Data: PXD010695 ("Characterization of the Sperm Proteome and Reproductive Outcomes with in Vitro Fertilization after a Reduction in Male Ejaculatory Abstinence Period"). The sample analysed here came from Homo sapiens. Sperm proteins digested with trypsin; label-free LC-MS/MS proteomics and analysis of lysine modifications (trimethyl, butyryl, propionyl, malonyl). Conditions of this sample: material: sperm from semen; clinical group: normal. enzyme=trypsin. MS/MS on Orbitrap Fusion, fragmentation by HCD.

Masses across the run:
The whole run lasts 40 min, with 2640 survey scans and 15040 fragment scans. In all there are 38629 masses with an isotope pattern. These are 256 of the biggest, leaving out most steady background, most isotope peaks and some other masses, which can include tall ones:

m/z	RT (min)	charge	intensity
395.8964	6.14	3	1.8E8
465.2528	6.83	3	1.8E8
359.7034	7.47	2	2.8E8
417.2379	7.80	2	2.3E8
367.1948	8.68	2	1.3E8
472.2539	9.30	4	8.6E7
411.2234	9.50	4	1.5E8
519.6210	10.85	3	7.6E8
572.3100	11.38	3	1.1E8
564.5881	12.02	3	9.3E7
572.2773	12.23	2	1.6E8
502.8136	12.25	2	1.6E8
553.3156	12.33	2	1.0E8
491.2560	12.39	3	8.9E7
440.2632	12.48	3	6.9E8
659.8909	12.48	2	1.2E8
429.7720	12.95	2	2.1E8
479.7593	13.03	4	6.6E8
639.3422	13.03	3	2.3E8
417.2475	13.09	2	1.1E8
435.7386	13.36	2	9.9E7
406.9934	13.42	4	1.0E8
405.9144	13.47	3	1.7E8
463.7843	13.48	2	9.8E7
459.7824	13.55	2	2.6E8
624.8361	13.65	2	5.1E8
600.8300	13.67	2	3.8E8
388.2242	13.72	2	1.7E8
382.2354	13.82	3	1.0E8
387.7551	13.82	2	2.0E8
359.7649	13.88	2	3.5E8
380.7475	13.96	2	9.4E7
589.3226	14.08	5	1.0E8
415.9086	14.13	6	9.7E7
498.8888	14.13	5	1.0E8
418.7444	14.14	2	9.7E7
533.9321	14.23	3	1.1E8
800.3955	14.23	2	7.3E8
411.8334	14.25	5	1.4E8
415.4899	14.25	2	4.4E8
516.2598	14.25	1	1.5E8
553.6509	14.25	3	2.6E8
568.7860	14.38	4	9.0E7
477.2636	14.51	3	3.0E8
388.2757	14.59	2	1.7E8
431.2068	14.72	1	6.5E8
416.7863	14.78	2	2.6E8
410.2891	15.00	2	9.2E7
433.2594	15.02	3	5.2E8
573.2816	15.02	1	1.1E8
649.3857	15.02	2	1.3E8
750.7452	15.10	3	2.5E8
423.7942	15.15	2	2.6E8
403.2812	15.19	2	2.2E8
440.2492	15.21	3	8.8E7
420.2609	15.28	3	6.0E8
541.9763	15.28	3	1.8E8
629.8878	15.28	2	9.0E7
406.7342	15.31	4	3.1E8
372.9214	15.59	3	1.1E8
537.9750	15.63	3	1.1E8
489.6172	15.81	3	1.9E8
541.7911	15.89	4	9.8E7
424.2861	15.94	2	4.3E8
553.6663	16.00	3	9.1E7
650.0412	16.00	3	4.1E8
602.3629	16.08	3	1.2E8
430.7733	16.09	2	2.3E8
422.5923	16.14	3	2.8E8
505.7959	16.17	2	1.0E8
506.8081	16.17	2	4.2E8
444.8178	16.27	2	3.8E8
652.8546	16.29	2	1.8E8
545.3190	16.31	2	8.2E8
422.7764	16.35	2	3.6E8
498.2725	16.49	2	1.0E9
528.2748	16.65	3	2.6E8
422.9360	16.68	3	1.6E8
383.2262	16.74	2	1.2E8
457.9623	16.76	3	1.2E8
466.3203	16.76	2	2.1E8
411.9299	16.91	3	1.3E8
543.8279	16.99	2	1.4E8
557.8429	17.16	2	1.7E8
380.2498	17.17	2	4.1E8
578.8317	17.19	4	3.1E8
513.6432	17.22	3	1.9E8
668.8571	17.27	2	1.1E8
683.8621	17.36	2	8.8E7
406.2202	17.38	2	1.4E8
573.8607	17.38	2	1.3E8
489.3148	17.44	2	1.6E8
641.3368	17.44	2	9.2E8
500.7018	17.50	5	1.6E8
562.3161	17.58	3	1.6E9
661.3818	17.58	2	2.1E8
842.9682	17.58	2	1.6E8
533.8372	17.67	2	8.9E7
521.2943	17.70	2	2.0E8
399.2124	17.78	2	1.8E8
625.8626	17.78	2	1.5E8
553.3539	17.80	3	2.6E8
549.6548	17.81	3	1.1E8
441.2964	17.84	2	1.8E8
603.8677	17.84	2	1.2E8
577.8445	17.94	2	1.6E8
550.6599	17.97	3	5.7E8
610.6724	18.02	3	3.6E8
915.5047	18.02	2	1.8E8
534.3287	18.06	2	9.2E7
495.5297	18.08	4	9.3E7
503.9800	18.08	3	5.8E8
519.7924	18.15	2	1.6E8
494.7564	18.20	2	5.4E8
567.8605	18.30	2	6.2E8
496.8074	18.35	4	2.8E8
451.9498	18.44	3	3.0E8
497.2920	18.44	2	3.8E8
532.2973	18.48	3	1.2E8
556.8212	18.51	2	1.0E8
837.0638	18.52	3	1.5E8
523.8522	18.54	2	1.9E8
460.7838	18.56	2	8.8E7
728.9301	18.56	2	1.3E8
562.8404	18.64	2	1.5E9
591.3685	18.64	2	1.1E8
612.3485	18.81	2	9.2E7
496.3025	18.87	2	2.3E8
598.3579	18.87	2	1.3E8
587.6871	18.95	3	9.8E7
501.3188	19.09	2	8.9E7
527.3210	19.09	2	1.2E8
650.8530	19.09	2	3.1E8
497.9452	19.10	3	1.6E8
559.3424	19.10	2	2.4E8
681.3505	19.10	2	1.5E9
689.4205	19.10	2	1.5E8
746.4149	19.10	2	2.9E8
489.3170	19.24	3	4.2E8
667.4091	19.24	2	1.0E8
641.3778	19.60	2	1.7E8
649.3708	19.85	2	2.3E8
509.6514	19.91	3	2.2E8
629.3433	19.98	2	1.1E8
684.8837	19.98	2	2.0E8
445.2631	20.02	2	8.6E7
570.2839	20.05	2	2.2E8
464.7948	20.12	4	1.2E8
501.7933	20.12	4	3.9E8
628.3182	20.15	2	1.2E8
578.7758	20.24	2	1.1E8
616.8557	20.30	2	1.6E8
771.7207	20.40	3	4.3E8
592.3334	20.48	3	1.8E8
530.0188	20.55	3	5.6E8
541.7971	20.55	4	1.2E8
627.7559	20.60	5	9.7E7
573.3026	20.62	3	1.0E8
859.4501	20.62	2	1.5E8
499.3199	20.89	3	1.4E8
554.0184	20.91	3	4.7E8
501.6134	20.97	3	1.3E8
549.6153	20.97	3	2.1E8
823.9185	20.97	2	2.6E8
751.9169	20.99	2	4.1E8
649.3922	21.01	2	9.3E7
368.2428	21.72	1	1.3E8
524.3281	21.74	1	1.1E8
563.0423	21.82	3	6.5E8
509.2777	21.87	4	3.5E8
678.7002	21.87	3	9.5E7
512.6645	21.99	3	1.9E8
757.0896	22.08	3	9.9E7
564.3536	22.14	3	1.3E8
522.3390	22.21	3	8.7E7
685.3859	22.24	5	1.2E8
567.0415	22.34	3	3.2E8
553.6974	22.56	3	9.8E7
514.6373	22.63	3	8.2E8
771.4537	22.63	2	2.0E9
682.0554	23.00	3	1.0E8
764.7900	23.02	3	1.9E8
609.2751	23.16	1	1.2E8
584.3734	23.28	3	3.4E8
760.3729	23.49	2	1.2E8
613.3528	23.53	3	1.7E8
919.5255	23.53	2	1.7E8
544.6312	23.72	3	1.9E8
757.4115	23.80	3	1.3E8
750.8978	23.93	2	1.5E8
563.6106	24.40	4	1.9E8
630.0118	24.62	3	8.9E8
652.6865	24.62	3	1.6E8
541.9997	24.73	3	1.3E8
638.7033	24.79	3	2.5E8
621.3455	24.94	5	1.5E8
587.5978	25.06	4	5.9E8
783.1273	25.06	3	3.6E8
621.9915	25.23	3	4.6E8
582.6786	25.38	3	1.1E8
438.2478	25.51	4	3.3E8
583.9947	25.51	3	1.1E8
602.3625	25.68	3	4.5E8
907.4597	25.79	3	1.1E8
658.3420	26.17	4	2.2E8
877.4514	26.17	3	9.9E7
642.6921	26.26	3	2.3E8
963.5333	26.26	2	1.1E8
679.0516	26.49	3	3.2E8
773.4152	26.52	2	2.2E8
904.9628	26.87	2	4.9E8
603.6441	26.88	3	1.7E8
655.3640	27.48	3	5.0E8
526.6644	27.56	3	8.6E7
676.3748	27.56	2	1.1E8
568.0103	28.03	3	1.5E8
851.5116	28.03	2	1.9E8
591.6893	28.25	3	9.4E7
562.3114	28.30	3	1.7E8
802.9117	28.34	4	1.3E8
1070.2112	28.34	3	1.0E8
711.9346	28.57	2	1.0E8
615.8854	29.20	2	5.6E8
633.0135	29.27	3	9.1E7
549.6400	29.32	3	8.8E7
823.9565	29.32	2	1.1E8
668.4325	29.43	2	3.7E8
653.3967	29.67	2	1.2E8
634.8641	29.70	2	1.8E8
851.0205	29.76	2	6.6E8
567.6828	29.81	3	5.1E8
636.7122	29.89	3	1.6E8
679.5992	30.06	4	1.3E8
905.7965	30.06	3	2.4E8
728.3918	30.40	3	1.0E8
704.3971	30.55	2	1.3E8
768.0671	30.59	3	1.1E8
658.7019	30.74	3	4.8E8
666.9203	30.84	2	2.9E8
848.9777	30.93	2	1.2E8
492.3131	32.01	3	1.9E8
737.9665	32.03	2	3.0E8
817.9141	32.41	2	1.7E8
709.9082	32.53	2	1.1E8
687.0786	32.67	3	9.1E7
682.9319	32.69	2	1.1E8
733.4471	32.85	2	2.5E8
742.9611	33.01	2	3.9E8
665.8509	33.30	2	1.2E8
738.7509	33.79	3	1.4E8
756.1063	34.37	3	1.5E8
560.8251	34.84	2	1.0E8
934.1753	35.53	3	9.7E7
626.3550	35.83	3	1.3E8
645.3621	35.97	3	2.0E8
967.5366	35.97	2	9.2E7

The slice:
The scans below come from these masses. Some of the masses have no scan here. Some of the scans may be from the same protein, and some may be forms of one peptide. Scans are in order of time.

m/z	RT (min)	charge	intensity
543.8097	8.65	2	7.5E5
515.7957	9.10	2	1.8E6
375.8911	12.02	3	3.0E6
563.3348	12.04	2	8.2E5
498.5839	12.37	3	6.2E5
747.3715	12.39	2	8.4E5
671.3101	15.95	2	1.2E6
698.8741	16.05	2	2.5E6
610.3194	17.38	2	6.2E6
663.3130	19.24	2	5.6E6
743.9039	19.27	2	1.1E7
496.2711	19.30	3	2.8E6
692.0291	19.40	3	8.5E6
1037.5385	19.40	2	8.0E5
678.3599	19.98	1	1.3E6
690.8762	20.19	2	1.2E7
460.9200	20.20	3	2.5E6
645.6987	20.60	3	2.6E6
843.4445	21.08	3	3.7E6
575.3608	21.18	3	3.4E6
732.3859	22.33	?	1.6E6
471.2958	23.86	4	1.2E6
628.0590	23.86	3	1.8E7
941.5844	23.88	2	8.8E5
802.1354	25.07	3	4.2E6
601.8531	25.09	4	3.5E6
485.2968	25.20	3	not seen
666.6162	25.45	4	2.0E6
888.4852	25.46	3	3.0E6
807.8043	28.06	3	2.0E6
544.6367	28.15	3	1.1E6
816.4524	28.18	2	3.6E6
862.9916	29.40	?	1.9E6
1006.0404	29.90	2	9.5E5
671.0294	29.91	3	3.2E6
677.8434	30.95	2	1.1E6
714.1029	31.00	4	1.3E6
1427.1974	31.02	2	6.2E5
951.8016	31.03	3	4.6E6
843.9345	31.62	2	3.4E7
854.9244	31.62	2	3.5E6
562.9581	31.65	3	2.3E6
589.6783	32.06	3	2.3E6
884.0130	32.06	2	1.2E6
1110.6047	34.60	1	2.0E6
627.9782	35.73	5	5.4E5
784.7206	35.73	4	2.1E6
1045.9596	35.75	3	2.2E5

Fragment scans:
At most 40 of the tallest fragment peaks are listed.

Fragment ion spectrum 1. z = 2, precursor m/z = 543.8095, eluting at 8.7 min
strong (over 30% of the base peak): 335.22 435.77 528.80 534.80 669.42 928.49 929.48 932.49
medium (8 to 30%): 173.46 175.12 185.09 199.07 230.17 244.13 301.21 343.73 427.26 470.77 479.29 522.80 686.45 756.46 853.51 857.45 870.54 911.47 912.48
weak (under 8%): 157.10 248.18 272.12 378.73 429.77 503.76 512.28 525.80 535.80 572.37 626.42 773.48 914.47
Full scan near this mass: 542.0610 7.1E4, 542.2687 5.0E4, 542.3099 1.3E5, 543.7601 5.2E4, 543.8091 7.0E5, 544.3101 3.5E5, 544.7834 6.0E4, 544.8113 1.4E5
Fragment assignments:
335.22: y4-17(2+)
534.80: p-18(2+)
669.42: y4-17
435.77: y6(2+)
479.29: y7(2+)
175.12: y1
427.26: y6-17(2+)
343.73: y4(2+)
230.17: cleaved tag
870.54: y6
756.46: y5-17
686.45: y4
470.77: y7-17(2+)
185.09: int. SP
853.51: y6-17
199.07: b2-18
773.48: y5
272.12: int. SPS
572.37: y3-17
378.73: y5-17(2+)
157.10: int. SP-28
Call: (ac)-SSPSPGK(tmt)R
Confidence: 0.99
Other candidates: none

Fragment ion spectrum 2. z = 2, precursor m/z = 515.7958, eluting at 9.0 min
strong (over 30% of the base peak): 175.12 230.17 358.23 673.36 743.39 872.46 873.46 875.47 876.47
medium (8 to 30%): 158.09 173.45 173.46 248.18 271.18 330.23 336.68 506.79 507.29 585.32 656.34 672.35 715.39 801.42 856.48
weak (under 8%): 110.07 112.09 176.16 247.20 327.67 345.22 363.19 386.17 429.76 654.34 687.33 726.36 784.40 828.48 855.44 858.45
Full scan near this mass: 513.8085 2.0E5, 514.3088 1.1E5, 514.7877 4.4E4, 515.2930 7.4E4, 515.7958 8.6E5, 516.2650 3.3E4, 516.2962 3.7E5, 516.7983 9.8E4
Fragment assignments: -
Call: unknown

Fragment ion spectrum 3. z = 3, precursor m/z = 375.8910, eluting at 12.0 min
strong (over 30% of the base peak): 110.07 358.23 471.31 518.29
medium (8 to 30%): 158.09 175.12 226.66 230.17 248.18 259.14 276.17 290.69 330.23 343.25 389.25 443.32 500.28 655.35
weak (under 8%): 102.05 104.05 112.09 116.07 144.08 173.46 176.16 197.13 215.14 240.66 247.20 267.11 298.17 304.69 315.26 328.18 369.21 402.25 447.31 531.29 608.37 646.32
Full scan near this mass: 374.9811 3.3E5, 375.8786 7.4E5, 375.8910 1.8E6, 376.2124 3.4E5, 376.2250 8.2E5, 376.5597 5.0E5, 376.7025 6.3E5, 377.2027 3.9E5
Fragment assignments:
110.07: Imm-H
358.23: b1
471.31: b2
518.29: y4
230.17: cleaved tag
175.12: y1
389.25: y3
330.23: a1
259.14: y2-17
443.32: a2
655.35: y5
276.17: y2
158.09: y1-17
500.28: y4-18
215.14: int. IT
304.69: b3(2+)
328.18: y5(2+)
102.05: Imm-E
369.21: b4(2+)
112.09: Imm-R-17
267.11: int. HE
608.37: b3
197.13: int. IT-18
Call: (tmt)-QLHEITR
Confidence: 0.99
Other candidates: none

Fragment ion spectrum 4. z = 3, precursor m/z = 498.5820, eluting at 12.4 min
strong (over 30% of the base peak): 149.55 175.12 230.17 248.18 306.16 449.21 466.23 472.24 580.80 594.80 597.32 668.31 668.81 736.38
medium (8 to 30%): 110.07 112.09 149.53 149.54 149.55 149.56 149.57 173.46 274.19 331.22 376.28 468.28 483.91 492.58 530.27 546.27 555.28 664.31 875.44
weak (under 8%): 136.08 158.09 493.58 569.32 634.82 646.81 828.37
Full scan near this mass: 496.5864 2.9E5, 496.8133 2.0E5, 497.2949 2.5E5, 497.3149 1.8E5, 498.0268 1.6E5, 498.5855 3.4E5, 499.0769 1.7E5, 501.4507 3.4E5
Fragment assignments:
306.16: y2
449.21: y7(2+)
175.12: y1
594.80: b8(2+)
597.32: b3
230.17: cleaved tag
110.07: Imm-H
492.58: p-18(3+)
468.28: b2
331.22: b1
112.09: Imm-R-17
158.09: y1-17
569.32: a3
Call: (tmt)-THEAQIQEMR + a sodium ion in place of a proton (+21.982 Da) (site open)
Confidence: 0.90
Other candidates: none

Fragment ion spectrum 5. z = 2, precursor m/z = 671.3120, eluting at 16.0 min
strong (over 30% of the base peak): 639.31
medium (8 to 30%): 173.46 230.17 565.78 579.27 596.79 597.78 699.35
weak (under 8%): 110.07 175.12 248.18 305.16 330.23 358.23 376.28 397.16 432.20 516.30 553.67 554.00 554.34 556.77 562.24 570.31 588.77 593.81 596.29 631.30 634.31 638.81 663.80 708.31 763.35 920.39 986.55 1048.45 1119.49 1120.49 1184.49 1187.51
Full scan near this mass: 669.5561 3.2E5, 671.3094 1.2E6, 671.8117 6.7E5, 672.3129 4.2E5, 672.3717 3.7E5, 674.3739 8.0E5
Fragment assignments:
639.31: p-64(2+)
579.27: y4
699.35: b4-64
230.17: cleaved tag
763.35: b4
358.23: b1
920.39: y7-64
330.23: a1
570.31: b3-64
562.24: y4-17
708.31: y5
634.31: b3
588.77: b7(2+)
305.16: y2-17
Call: (tmt)-QM(ox)EEPC(cam)RF
Confidence: 0.90
Other candidates: none

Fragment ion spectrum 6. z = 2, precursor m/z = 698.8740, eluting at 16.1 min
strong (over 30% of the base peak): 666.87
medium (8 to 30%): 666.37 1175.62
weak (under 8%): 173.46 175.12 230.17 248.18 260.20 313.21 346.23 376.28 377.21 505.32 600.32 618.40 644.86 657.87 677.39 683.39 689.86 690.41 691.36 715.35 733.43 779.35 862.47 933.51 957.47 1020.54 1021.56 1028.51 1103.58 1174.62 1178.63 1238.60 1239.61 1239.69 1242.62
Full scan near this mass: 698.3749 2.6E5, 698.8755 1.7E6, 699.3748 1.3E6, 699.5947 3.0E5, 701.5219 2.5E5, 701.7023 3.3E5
Fragment assignments:
666.87: p-64(2+)
230.17: cleaved tag
715.35: b5-64
618.40: y3
376.28: y1
1020.54: y7
933.51: y6
957.47: b7-64
779.35: b5
733.43: y4
689.86: p-18(2+)
505.32: y2
377.21: b1
600.32: b4-64
862.47: y5
Call: (tmt)-M(ox)SAEDIEK(tmt)
Confidence: 0.90
Other candidates: none

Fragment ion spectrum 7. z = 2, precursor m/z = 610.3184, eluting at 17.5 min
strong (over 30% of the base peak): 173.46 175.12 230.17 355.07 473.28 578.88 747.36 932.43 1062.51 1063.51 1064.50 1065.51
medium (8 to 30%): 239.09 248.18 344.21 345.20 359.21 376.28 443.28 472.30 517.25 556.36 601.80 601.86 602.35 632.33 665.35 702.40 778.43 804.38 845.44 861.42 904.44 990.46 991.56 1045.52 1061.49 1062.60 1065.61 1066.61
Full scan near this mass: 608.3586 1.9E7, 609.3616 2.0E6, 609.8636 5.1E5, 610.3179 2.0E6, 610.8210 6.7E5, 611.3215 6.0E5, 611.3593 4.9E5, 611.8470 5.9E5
Fragment assignments:
747.36: b4
473.28: y4
230.17: cleaved tag
175.12: y1
932.43: b6
359.21: b1
861.42: y7
1045.52: b7
804.38: b5
632.33: b3
472.30: b2
904.44: a6
601.80: p-17(2+)
Call: (tmt)-ELC(cam)DGQLR
Confidence: 0.95
Other candidates: none

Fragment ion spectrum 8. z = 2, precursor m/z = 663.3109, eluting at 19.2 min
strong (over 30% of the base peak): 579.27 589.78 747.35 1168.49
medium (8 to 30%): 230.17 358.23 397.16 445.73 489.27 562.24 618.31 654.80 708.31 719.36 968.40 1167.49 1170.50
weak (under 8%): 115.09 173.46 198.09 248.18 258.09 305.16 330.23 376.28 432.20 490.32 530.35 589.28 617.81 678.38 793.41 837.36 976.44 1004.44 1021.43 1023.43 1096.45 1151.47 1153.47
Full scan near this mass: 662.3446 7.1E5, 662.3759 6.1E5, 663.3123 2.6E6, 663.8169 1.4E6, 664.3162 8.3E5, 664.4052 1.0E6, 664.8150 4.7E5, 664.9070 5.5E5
Relative to scan 5, this peptide measures about 16.00 Da lighter. The peaks in common include scan 5's b1, y4 and y5. Moved by the same mass: scan 5's b3 to 618.31, b4 to 747.35.
Fragment assignments:
747.35: b4
579.27: y4
618.31: b3
230.17: cleaved tag
968.40: y7
358.23: b1
562.24: y4-17
708.31: y5
719.36: a4
654.80: p-17(2+)
489.27: b2
330.23: a1
1004.44: b6
305.16: y2-17
837.36: y6
976.44: a6
Call: (tmt)-QMEEPC(cam)RF
Confidence: 0.99
Other candidates: none

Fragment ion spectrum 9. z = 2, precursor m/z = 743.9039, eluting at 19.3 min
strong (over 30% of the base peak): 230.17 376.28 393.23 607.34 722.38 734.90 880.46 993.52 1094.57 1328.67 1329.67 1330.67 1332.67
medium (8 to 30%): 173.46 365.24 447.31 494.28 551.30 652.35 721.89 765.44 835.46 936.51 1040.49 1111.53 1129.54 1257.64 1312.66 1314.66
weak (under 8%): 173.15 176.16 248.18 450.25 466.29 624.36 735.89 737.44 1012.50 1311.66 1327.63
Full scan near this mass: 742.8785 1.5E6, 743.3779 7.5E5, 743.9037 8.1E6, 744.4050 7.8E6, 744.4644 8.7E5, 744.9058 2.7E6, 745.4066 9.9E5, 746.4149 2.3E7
Fragment assignments:
230.17: cleaved tag
607.34: y3
880.46: b6
1094.57: y8
393.23: b1
722.38: y4
734.90: p-18(2+)
993.52: y7
376.28: y1
365.24: a1
652.35: b4
494.28: b2
835.46: y5
765.44: b5
447.31: y2
1111.53: b8
1040.49: b7
551.30: b3
936.51: y6
624.36: a4
466.29: a2
1012.50: a7
737.44: a5
Call: (tmt)-YTGTLDC(cam)AK(tmt)
Confidence: 0.99
Other candidates: none

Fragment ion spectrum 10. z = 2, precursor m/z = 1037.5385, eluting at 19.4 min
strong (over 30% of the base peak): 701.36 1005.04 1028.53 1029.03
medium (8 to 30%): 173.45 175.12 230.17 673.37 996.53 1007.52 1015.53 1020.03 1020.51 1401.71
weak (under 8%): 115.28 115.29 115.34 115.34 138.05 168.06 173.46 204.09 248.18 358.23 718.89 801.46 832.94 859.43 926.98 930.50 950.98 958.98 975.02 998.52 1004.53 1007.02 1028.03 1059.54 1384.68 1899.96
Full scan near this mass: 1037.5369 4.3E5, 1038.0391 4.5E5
Fragment assignments:
1029.03: p-17(2+)
701.36: y12(2+)
1028.53: p-18(2+)
673.37: b4
1401.71: y12
230.17: cleaved tag
175.12: y1
1015.53: b7
358.23: b1
1384.68: y12-17
801.46: y7
1899.96: b15
1059.54: y9
930.50: y8
859.43: b6
998.52: b7-17
Call: (tmt)-QISDGEREELNLTANR
Confidence: 0.90
Other candidates: none

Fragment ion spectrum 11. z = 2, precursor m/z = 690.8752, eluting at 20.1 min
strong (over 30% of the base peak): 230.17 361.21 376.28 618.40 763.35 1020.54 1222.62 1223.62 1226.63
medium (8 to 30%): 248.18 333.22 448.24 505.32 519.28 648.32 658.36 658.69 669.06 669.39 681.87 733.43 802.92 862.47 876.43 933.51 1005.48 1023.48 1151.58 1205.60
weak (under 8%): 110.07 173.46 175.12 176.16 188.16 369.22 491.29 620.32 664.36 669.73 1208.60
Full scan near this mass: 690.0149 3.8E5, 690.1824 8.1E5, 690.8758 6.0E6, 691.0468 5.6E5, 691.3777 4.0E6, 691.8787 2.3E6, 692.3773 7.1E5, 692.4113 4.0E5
Compared with scan 6, the neutral mass is about 16.00 Da lighter. Recurring here: scan 6's y1, y2, y3, y4, y5, y6 and y7. Moved by the same mass: scan 6's b1 to 361.21, b5 to 763.35.
Fragment assignments:
763.35: b5
230.17: cleaved tag
618.40: y3
1020.54: y7
376.28: y1
361.21: b1
681.87: p-18(2+)
1005.48: b7
648.32: b4
733.43: y4
505.32: y2
876.43: b6
862.47: y5
333.22: a1
448.24: b2
519.28: b3
933.51: y6
491.29: a3
620.32: a4
Call: (tmt)-MSAEDIEK(tmt)
Confidence: 0.99
Other candidates: none

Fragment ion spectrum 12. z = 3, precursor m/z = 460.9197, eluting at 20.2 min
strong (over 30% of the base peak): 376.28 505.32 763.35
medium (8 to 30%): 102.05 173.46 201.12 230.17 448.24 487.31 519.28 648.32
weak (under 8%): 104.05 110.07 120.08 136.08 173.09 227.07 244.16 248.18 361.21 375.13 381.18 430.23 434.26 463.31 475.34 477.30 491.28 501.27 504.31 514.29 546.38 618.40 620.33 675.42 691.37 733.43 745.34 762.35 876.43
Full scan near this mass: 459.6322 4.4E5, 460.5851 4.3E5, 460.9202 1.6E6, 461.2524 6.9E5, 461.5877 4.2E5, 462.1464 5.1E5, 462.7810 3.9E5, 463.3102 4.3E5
Same neutral mass as scan 11, at another charge and at about the same time. Recurring here: that scan's b3, b4, b5, b6, y1, y2, y3 and y4.
Fragment assignments:
763.35: b5
505.32: y2
376.28: y1
519.28: b3
648.32: b4
230.17: cleaved tag
487.31: y2-18
448.24: b2
102.05: Imm-E
244.16: y2-18(2+)
361.21: b1
618.40: y3
491.28: a3
620.33: a4
733.43: y4
745.34: b5-18
104.05: Imm-M
876.43: b6
430.23: b2-18
501.27: b3-18
Call: (tmt)-MSAEDIEK(tmt)
Confidence: 0.99
Other candidates: none

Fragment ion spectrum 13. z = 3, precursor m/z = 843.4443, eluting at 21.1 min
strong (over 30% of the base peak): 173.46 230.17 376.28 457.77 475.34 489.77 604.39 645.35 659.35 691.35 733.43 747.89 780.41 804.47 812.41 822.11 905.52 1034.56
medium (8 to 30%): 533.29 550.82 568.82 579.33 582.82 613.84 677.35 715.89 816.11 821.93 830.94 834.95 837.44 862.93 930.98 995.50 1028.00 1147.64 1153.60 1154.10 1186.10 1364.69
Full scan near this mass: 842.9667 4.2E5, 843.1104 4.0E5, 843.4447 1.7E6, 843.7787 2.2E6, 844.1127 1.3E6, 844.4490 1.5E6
Fragment assignments:
905.52: y6
822.11: p-64(3+)
804.47: y5
733.43: y4
376.28: y1
1034.56: y7
604.39: y3
475.34: y2
691.35: b8(2+)
812.41: b10(2+)
230.17: cleaved tag
489.77: b4(2+)
747.89: b9(2+)
1364.69: y10
1147.64: y8
837.44: p-18(3+)
862.93: b11(2+)
533.29: b5(2+)
582.82: b6(2+)
Call: (tmt)-K(tmt)M(ox)EDSVGC(cam)LETAEEVK(tmt)
Confidence: 0.99
Other candidates: none

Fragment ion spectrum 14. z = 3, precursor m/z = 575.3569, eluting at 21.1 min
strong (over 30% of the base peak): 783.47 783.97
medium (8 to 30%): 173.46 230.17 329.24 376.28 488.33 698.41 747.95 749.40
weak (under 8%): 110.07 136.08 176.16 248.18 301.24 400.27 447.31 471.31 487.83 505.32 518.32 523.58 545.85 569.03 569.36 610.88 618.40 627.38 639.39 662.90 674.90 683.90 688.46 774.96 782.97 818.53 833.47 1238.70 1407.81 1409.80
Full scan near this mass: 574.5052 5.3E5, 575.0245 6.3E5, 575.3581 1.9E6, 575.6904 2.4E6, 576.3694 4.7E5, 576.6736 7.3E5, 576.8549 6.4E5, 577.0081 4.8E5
Fragment assignments:
230.17: cleaved tag
488.33: y4(2+)
698.41: y8(2+)
376.28: y1
749.40: b5
329.24: b1
301.24: a1
674.90: b8(2+)
505.32: y2
400.27: b2
662.90: y7(2+)
471.31: b3
136.08: Imm-Y
627.38: y6(2+)
569.36: p-18(3+)
545.85: y5(2+)
618.40: y3
Call: (tmt)-VAAYDK(tmt)LEK(tmt)
Confidence: 0.99
Other candidates: none

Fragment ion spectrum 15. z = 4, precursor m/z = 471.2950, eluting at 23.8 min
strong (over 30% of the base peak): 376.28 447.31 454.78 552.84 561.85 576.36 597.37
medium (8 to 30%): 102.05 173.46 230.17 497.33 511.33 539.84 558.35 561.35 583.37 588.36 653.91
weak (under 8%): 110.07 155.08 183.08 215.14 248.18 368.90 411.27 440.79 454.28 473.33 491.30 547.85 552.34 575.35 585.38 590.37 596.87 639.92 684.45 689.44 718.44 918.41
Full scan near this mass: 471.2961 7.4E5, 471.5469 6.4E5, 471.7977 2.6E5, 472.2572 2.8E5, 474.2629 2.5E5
Fragment assignments:
597.37: b7(2+)
561.85: b6(2+)
447.31: y2
376.28: y1
576.36: y3
552.84: b6-18(2+)
454.78: b4(2+)
511.33: b5(2+)
588.36: b7-18(2+)
558.35: y3-18
230.17: cleaved tag
653.91: b8(2+)
102.05: Imm-E
689.44: y4
718.44: b9(2+)
411.27: b3(2+)
215.14: int. IT
Call: (tmt)-YK(tmt)ASITALEAK(tmt)
Confidence: 0.99
Other candidates: none

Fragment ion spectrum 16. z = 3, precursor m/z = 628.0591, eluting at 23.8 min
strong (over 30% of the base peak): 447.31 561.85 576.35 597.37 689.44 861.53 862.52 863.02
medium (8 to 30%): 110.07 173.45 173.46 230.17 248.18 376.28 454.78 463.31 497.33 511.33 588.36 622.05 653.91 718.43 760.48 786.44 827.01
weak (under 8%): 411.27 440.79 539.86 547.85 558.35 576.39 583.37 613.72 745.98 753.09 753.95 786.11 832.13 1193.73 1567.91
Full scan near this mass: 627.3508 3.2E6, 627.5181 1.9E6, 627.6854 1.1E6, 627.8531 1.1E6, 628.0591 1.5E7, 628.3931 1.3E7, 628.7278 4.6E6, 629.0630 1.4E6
Same neutral mass as scan 15, at another charge and at about the same time. The peaks in common include scan 15's b6(2+), b7(2+), b8(2+), b9(2+), y1, y2, y3 and y4.
Fragment assignments:
597.37: b7(2+)
561.85: b6(2+)
576.35: y3
447.31: y2
861.53: y6
689.44: y4
454.78: b4(2+)
718.43: b9(2+)
653.91: b8(2+)
376.28: y1
230.17: cleaved tag
760.48: y5
511.33: b5(2+)
622.05: p-18(3+)
588.36: b7-18(2+)
753.95: b10(2+)
558.35: y3-18
1193.73: b7
411.27: b3(2+)
Call: (tmt)-YK(tmt)ASITALEAK(tmt)
Confidence: 0.99
Other candidates: none

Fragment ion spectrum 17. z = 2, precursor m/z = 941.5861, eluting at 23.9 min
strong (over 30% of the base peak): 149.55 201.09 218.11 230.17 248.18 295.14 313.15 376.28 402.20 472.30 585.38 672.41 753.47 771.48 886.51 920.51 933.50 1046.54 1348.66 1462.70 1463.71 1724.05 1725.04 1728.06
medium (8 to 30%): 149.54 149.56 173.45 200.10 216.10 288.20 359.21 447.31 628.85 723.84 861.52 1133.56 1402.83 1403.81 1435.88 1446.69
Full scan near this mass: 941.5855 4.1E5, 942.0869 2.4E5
Same neutral mass as scan 16, in a different charge state and at about the same time. Recurring here: scan 16's y1, y2 and y6.
Fragment assignments:
230.17: cleaved tag
672.41: y4-17
376.28: y1
447.31: y2
1435.88: b9
861.52: y6
Call: (tmt)-YK(tmt)ASITALEAK(tmt)
Confidence: 0.90
Other candidates: none

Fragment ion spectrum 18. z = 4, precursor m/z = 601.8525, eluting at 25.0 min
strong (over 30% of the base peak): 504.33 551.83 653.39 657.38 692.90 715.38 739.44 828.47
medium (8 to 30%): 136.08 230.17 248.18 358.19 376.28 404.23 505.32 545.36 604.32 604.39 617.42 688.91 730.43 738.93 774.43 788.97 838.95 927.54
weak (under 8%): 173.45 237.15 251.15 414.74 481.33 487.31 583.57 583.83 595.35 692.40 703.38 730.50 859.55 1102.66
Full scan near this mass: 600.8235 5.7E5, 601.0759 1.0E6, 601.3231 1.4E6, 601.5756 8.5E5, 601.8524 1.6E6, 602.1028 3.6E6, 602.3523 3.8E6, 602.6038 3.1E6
Fragment assignments:
715.38: b5
739.44: y9(2+)
828.47: b6
653.39: y7(2+)
688.91: y8(2+)
376.28: y1
545.36: y5(2+)
230.17: cleaved tag
788.97: y10(2+)
730.43: y9-18(2+)
404.23: b2
505.32: y2
604.39: y3
927.54: b7
487.31: y2-18
481.33: y4(2+)
Call: (tmt)-SSPVDLVTATDQK(tmt)VEK(tmt)
Confidence: 0.99
Other candidates: none

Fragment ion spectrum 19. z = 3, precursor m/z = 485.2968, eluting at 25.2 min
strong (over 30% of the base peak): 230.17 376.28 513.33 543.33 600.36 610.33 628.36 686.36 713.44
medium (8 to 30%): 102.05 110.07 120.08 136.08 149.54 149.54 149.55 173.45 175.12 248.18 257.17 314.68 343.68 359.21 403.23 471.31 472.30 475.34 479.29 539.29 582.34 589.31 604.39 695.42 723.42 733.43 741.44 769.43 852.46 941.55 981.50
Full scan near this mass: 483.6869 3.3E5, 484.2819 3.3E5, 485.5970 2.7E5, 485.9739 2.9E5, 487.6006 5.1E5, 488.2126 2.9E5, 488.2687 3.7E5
Fragment assignments:
376.28: y1
600.36: b3
713.44: b4
230.17: cleaved tag
513.33: y2
628.36: y3
257.17: y2(2+)
110.07: Imm-H
941.55: b6
471.31: b2
741.44: y4
102.05: Imm-E
314.68: y3(2+)
479.29: p-18(3+)
Call: (tmt)-LQELIN(deam)HK(tmt)
Confidence: 0.99
Other candidates: none

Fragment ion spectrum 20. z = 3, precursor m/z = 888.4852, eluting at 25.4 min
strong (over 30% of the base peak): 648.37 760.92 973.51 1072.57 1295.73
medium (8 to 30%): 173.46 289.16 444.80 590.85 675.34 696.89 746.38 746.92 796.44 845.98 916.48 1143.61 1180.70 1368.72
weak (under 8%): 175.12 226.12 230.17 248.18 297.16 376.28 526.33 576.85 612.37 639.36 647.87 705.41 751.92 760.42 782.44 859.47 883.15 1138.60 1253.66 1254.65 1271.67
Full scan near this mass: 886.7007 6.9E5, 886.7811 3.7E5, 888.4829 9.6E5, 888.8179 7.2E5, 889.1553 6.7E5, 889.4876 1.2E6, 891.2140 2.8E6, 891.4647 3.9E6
Fragment assignments:
648.37: b7(2+)
973.51: y10
760.92: b9(2+)
1295.73: b7
1072.57: y11
1368.72: y14
796.44: b10(2+)
289.16: y2
1143.61: y12
746.38: y7
590.85: b6(2+)
916.48: y9
696.89: b8(2+)
845.98: b11(2+)
675.34: y6
1180.70: b6
444.80: b4(2+)
226.12: int. PQ
297.16: int. PQA
230.17: cleaved tag
526.33: b5(2+)
639.36: b7-18(2+)
1254.65: y13-17
1253.66: y13-18
751.92: b9-18(2+)
175.12: y1
859.47: y8
1271.67: y13
Call: (tmt)-K(tmt)TVTYEDPQAVGGLASALDNR
Confidence: 0.99
Other candidates: none

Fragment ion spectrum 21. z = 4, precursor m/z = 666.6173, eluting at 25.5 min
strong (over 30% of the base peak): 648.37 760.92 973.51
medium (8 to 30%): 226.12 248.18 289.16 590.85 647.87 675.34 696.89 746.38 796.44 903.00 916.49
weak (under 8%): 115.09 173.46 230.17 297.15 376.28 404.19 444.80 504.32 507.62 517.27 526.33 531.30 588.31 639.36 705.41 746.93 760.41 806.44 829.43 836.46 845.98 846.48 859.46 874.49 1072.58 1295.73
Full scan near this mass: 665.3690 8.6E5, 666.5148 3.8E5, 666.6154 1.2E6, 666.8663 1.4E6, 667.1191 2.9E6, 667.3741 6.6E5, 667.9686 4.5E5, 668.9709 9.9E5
Same neutral mass as scan 20, at another charge and at about the same time. Shared peaks include that scan's b11(2+), y2, y6, y7, y8, y9, y10 and y11.
Fragment assignments:
648.37: b7(2+)
973.51: y10
760.92: b9(2+)
746.38: y7
796.44: b10(2+)
675.34: y6
289.16: y2
590.85: b6(2+)
226.12: int. PQ
916.49: y9
696.89: b8(2+)
903.00: b13(2+)
588.31: y5
1072.58: y11
517.27: y4
1295.73: b7
639.36: b7-18(2+)
230.17: cleaved tag
526.33: b5(2+)
846.48: b11(2+) iso1
874.49: b12(2+)
404.19: y3
297.15: int. PQA
845.98: b11(2+)
859.46: y8
444.80: b4(2+)
Call: (tmt)-K(tmt)TVTYEDPQAVGGLASALDNR
Confidence: 0.99
Other candidates: none

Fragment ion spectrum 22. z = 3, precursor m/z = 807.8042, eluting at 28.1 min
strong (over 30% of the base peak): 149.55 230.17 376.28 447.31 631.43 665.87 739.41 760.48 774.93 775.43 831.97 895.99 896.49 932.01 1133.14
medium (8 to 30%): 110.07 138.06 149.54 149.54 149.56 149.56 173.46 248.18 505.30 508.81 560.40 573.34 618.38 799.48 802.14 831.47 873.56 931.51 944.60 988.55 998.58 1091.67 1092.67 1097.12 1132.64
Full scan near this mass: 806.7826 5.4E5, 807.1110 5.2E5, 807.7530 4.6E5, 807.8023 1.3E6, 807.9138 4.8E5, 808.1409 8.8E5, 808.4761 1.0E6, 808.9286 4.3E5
Fragment assignments:
665.87: b8(2+)
775.43: b10(2+) iso1
774.93: b10(2+)
230.17: cleaved tag
376.28: y1
896.49: b12(2+) iso1
760.48: y5
447.31: y2
631.43: y4
739.41: b9(2+)
895.99: b12(2+)
932.01: b13(2+) iso1
560.40: y3
1092.67: y8 iso1
873.56: y6
1091.67: y8
931.51: b13(2+)
831.47: b11(2+)
802.14: p-17(3+)
944.60: y7
508.81: b5(2+)
Call: (tmt)-AQTK(tmt)EQADFALEALAK(tmt)
Confidence: 0.50
Other candidates: (tmt)-AQTK(tmt)EQADFAIEALAK(tmt) (0.50)

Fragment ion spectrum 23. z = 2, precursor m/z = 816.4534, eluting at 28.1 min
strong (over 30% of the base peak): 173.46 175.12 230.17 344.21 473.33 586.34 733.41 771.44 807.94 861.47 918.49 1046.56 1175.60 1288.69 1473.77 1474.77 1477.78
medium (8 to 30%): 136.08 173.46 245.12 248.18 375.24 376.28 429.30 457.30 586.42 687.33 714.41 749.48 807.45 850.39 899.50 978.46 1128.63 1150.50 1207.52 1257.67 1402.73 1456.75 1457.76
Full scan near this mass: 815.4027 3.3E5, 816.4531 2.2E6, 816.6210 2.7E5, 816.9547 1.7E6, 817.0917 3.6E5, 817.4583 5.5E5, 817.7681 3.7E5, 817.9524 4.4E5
Fragment assignments:
807.94: p-17(2+)
230.17: cleaved tag
586.34: b3
1046.56: y9
344.21: b1
918.49: b6
861.47: b5
1175.60: y10
175.12: y1
771.44: y7
1288.69: y11
733.41: b4
1257.67: b9
807.45: p-18(2+)
457.30: b2
375.24: y3
429.30: a2
899.50: y8
714.41: y6
1128.63: b8
245.12: y2-17
Call: (tmt)-NLEFQGPLEISR
Confidence: 0.99
Other candidates: none

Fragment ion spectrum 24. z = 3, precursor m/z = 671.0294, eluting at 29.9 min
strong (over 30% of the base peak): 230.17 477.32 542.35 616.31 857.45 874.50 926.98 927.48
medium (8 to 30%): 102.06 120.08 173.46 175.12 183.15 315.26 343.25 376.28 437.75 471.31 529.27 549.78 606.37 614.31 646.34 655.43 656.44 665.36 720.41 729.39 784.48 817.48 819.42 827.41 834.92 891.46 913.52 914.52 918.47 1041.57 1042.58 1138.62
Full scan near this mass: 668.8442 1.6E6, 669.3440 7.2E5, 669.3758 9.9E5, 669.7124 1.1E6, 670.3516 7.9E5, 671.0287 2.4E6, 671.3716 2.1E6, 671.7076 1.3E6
Fragment assignments:
230.17: cleaved tag
542.35: b3
477.32: y2
720.41: y4
784.48: b5
376.28: y1
834.92: y12(2+)
665.36: p-17(3+)
655.43: b4
614.31: y8(2+)
343.25: b1
1042.58: b7 iso1
914.52: b6 iso1
1041.57: b7
913.52: b6
549.78: y7(2+)
102.06: Imm-E
606.37: y3
315.26: a1
Call: (tmt)-IAQLEEQLDNETK(tmt) and a sodium ion in place of a proton (+21.982 Da), position not fixed by the fragments
Confidence: 0.90
Other candidates: none

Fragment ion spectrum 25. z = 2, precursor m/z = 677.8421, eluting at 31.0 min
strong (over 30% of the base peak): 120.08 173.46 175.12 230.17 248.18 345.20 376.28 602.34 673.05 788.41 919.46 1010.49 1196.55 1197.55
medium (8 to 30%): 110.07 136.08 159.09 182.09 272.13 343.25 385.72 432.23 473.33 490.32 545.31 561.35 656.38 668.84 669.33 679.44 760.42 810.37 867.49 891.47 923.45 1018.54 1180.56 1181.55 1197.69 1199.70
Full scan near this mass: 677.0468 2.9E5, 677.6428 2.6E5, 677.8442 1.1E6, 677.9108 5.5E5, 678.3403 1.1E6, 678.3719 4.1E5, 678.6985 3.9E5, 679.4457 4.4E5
Fragment assignments:
230.17: cleaved tag
120.08: Imm-F
919.46: b6
788.41: b5
175.12: y1
1010.49: y8
602.34: b4
345.20: b1
669.33: p-17(2+)
1180.56: b8
760.42: a5
810.37: y6
272.13: y2-17
545.31: b3
923.45: y7
668.84: p-18(2+)
432.23: b2
159.09: Imm-W
Call: (tmt)-DSLGWMFNR
Confidence: 0.99
Other candidates: none

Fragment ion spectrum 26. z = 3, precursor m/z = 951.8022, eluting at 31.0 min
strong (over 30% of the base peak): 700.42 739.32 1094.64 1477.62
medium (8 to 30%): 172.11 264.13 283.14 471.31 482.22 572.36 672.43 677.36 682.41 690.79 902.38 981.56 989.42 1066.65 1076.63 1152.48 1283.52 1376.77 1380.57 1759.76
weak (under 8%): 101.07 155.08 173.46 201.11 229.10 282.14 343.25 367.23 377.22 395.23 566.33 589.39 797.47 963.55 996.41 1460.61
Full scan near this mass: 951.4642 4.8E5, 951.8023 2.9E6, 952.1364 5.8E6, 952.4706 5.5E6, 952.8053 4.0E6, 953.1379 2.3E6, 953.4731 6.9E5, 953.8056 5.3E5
Fragment assignments:
700.42: b4
739.32: y12(2+)
1477.62: y12
1094.64: b8
1380.57: y11
283.14: int. PGQ
1152.48: y9
989.42: y8
981.56: b7
482.22: y3
1376.77: b11
572.36: b3
1066.65: a8
672.43: a4
264.13: int. PPS-18
690.79: y11(2+)
1283.52: y10
902.38: y7
1076.63: b8-18
471.31: b2
1759.76: y15
682.41: b4-18
963.55: b7-18
282.14: int. PPS
229.10: int. PM
395.23: int. PPSL
201.11: int. PM-28
1460.61: y12-17
797.47: b5
155.08: int. PG
343.25: b1
101.07: Imm-Q
Call: (tmt)-LQTQPPSLPGQPPMYSGTFDC(cam)FR
Confidence: 0.99
Other candidates: none

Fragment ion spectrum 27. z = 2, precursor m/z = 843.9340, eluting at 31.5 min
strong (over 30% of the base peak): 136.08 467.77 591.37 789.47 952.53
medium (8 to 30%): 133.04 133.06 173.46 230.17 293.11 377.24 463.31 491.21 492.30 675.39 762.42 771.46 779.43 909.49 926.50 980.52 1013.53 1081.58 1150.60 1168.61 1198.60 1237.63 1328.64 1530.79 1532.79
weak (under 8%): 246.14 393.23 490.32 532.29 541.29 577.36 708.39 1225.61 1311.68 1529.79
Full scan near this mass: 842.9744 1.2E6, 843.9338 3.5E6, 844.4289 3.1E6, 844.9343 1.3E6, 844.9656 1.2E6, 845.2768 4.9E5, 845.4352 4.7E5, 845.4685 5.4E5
Fragment assignments:
591.37: b3
789.47: b5
136.08: Imm-Y
952.53: b6
771.46: b5-18
492.30: b2
1081.58: b7
230.17: cleaved tag
491.21: int. PTYE
1150.60: b8-18
1328.64: b9
133.04: Imm-C(cam)
293.11: int. YE
1168.61: b8
133.06: y1
246.14: y2
393.23: b1
Call: (tmt)-YVVPTYESC(cam)LLN
Confidence: 0.99
Other candidates: none

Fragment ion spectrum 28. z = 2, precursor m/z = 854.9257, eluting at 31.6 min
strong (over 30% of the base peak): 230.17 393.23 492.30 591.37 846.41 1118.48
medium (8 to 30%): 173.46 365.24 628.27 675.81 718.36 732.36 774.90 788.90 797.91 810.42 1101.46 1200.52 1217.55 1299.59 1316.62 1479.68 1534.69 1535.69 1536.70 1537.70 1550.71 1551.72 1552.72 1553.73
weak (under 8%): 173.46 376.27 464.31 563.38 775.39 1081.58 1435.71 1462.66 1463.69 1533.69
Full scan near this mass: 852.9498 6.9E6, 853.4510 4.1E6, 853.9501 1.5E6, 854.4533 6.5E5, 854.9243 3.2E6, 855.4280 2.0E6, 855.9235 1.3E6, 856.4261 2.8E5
Fragment assignments: -
Call: no peptide assigned

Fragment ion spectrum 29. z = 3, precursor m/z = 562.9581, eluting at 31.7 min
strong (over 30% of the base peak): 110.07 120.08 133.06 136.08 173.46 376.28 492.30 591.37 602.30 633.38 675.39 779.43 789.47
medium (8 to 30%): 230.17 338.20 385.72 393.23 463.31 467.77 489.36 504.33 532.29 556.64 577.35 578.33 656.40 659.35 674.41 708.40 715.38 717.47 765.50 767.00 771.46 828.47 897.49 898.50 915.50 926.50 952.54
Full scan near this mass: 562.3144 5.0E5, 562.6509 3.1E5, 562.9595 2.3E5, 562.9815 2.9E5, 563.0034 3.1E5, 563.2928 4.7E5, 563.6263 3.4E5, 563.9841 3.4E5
Same neutral mass as scan 27, at another charge and at about the same time. Recurring here: that scan's b1, b2, b3, b5, b6 and y1.
Fragment assignments:
591.37: b3
133.06: y1
136.08: Imm-Y
789.47: b5
492.30: b2
230.17: cleaved tag
771.46: b5-18
952.54: b6
393.23: b1
Call: (tmt)-YVVPTYESC(cam)LLN
Confidence: 0.99
Other candidates: none
Likely interfering peptide: (tmt)-FISMAFSPDSK(tmt), 3+, precursor 563.31. Ions: y1 376.28, y2 463.31, b3 577.35, y3 578.33, y4 675.39, b4 708.40, b5 779.43, b6 926.50

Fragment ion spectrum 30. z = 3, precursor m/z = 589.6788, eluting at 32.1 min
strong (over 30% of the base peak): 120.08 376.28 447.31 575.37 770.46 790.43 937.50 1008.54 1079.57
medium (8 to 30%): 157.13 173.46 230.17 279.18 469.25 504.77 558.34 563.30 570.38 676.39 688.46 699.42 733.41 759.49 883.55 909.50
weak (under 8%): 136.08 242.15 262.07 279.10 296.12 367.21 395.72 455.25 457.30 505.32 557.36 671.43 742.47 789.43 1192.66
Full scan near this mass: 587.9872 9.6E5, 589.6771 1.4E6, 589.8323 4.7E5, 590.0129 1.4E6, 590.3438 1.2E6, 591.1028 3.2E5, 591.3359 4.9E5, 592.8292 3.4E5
Fragment assignments:
790.43: b6
575.37: y3
447.31: y2
120.08: Imm-F
1079.57: b9
376.28: y1
937.50: b7
1008.54: b8
688.46: y4
558.34: y3-17
759.49: y5
563.30: b3
230.17: cleaved tag
676.39: b4
733.41: b5
909.50: a7
1192.66: b10
742.47: y5-17
242.15: int. IQ
557.36: y3-18
671.43: y4-17
Call: (tmt)-FGELGGFAAIQAK(tmt)
Confidence: 0.99
Other candidates: none

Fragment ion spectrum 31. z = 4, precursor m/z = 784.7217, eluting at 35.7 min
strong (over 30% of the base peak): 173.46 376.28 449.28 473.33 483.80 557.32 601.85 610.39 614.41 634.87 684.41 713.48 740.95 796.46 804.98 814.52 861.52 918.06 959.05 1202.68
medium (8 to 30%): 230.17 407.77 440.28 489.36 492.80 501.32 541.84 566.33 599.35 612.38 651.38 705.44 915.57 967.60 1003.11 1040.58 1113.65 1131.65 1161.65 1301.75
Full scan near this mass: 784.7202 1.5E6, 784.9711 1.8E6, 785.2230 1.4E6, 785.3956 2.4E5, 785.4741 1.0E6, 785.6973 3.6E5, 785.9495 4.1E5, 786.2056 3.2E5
Fragment assignments:
861.52: y11(2+)
804.98: y10(2+)
473.33: y2
713.48: b5
918.06: y12(2+)
740.95: y9(2+)
684.41: y8(2+)
614.41: b4
1202.68: b10
796.46: y10-17(2+)
634.87: y7(2+)
814.52: b6
376.28: y1
610.39: y3
915.57: b7
541.84: y5(2+)
1301.75: b11
967.60: y13(2+)
1003.11: y14(2+)
501.32: b3
1131.65: b9
230.17: cleaved tag
599.35: y6(2+)
1113.65: b9-18
612.38: y12(3+)
Call: (tmt)-TGIIVTTSEAVLLQLVADK(tmt)DHPK(tmt)
Confidence: 0.99
Other candidates: none

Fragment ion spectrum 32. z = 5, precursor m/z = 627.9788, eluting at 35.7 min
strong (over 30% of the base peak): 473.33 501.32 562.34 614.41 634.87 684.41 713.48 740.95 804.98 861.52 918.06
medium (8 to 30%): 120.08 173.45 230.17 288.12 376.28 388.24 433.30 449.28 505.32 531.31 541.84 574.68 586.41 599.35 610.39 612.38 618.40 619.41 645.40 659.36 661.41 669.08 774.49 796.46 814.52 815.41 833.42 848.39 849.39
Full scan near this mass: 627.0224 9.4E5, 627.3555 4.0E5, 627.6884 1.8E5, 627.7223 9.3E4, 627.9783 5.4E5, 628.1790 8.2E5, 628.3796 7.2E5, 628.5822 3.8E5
Same neutral mass as scan 31, at another charge and at about the same time. Shared peaks include that scan's y6(2+), y7(2+), y8(2+), y9(2+), y10(2+), y11(2+), y12(2+) and y12(3+).
Fragment assignments:
614.41: b4
501.32: b3
473.33: y2
861.52: y11(2+)
684.41: y8(2+)
713.48: b5
740.95: y9(2+)
918.06: y12(2+)
634.87: y7(2+)
804.98: y10(2+)
376.28: y1
612.38: y12(3+)
610.39: y3
541.84: y5(2+)
814.52: b6
669.08: y14(3+)
574.68: y11(3+)
288.12: int. SEA
230.17: cleaved tag
645.40: y13(3+)
659.36: int. ADK(tmt)D
599.35: y6(2+)
388.24: b2
586.41: a4
Call: (tmt)-TGIIVTTSEAVLLQLVADK(tmt)DHPK(tmt)
Confidence: 0.99
Other candidates: none

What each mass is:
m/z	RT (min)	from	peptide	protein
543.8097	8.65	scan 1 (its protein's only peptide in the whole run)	(ac)-SSPSPGK(tmt)R	UBE2H (rests on one peptide)
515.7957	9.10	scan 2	no label	-
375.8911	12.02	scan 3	(tmt)-QLHEITR	USP24
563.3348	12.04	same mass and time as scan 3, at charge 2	(tmt)-QLHEITR	USP24
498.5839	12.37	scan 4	(tmt)-THEAQIQEMR + a sodium ion in place of a proton (+21.982 Da) (site open)	MYH9
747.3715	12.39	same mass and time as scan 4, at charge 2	(tmt)-THEAQIQEMR + a sodium ion in place of a proton (+21.982 Da) (site open)	MYH9
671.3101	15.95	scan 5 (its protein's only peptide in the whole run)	(tmt)-QM(ox)EEPC(cam)RF	PAEP (rests on one peptide)
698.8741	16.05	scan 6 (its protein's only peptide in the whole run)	(tmt)-M(ox)SAEDIEK(tmt)	MCTS1 (or a close relative) (rests on one peptide)
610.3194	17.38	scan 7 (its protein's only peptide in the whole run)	(tmt)-ELC(cam)DGQLR	TMEM191C (rests on one peptide)
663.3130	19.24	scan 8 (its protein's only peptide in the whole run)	(tmt)-QMEEPC(cam)RF	PAEP (rests on one peptide)
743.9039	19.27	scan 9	(tmt)-YTGTLDC(cam)AK(tmt)	SLC25A20
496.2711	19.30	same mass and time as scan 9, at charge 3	(tmt)-YTGTLDC(cam)AK(tmt)	SLC25A20
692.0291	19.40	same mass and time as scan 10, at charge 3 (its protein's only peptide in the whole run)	(tmt)-QISDGEREELNLTANR	BAG2 (rests on one peptide)
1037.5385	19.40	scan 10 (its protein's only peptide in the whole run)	(tmt)-QISDGEREELNLTANR	BAG2 (rests on one peptide)
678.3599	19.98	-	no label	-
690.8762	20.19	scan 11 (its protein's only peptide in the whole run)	(tmt)-MSAEDIEK(tmt)	MCTS1 (or a close relative) (rests on one peptide)
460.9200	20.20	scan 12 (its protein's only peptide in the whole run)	(tmt)-MSAEDIEK(tmt)	MCTS1 (or a close relative) (rests on one peptide)
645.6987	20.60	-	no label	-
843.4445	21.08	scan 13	(tmt)-K(tmt)M(ox)EDSVGC(cam)LETAEEVK(tmt)	MYH9
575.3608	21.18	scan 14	(tmt)-VAAYDK(tmt)LEK(tmt)	MYH9
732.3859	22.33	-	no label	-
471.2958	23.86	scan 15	(tmt)-YK(tmt)ASITALEAK(tmt)	MYH9
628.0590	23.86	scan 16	(tmt)-YK(tmt)ASITALEAK(tmt)	MYH9
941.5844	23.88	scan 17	(tmt)-YK(tmt)ASITALEAK(tmt)	MYH9
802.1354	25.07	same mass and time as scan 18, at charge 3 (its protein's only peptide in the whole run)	(tmt)-SSPVDLVTATDQK(tmt)VEK(tmt)	IMPA1 (rests on one peptide)
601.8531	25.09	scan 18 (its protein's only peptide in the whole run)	(tmt)-SSPVDLVTATDQK(tmt)VEK(tmt)	IMPA1 (rests on one peptide)
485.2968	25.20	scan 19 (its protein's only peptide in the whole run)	(tmt)-LQELIN(deam)HK(tmt)	CEP70 (rests on one peptide)
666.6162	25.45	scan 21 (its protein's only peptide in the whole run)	(tmt)-K(tmt)TVTYEDPQAVGGLASALDNR	TOM1L2 (rests on one peptide)
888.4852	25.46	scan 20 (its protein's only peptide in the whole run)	(tmt)-K(tmt)TVTYEDPQAVGGLASALDNR	TOM1L2 (rests on one peptide)
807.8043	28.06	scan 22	(tmt)-AQTK(tmt)EQADFALEALAK(tmt) (I or L uncertain)	MYH9 (or a close relative)
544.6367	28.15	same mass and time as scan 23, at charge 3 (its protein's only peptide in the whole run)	(tmt)-NLEFQGPLEISR	VPS37C (rests on one peptide)
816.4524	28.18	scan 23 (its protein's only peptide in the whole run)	(tmt)-NLEFQGPLEISR	VPS37C (rests on one peptide)
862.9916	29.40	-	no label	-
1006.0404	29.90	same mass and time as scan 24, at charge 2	(tmt)-IAQLEEQLDNETK(tmt) and a sodium ion in place of a proton (+21.982 Da), position not fixed by the fragments	MYH9
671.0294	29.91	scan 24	(tmt)-IAQLEEQLDNETK(tmt) with a sodium ion in place of a proton (+21.982 Da); the site is not settled	MYH9
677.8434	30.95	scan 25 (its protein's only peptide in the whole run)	(tmt)-DSLGWMFNR	SPOCK3 (rests on one peptide)
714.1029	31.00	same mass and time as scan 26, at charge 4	(tmt)-LQTQPPSLPGQPPMYSGTFDC(cam)FR	SLC25A20
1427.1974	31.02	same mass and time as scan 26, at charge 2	(tmt)-LQTQPPSLPGQPPMYSGTFDC(cam)FR	SLC25A20
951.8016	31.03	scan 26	(tmt)-LQTQPPSLPGQPPMYSGTFDC(cam)FR	SLC25A20
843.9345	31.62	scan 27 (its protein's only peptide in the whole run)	(tmt)-YVVPTYESC(cam)LLN	PACRG (rests on one peptide)
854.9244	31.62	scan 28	no label	-
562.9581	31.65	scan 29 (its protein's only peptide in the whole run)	(tmt)-YVVPTYESC(cam)LLN	PACRG (rests on one peptide)
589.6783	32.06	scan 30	(tmt)-FGELGGFAAIQAK(tmt)	USP24
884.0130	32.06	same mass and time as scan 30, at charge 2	(tmt)-FGELGGFAAIQAK(tmt)	USP24
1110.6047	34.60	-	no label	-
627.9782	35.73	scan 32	(tmt)-TGIIVTTSEAVLLQLVADK(tmt)DHPK(tmt)	ISOC1
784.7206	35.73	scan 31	(tmt)-TGIIVTTSEAVLLQLVADK(tmt)DHPK(tmt)	ISOC1
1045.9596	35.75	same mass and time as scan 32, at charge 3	(tmt)-TGIIVTTSEAVLLQLVADK(tmt)DHPK(tmt)	ISOC1

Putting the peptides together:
- Scans 3 and 30: 2 peptides of Ubiquitin carboxyl-terminal hydrolase 24 (USP24, Q9UPU5). These scans cover residues 288-300 and 638-644 of its 2620 residues.
- Scans 4, 13, 14, 15, 16, 17, 22 and 24: 6 peptides of Myosin-9 (MYH9, P35579). These scans cover residues 404-419, 1182-1191, 1372-1387, 1405-1413 and 1805-1828 of its 1960 residues. 1 of the peptides could also come from a close relative.
- Scans 9 and 26: 2 peptides of Mitochondrial carnitine/acylcarnitine carrier protein (SLC25A20, O43772). These scans cover residues 38-60 and 149-157 of its 301 residues.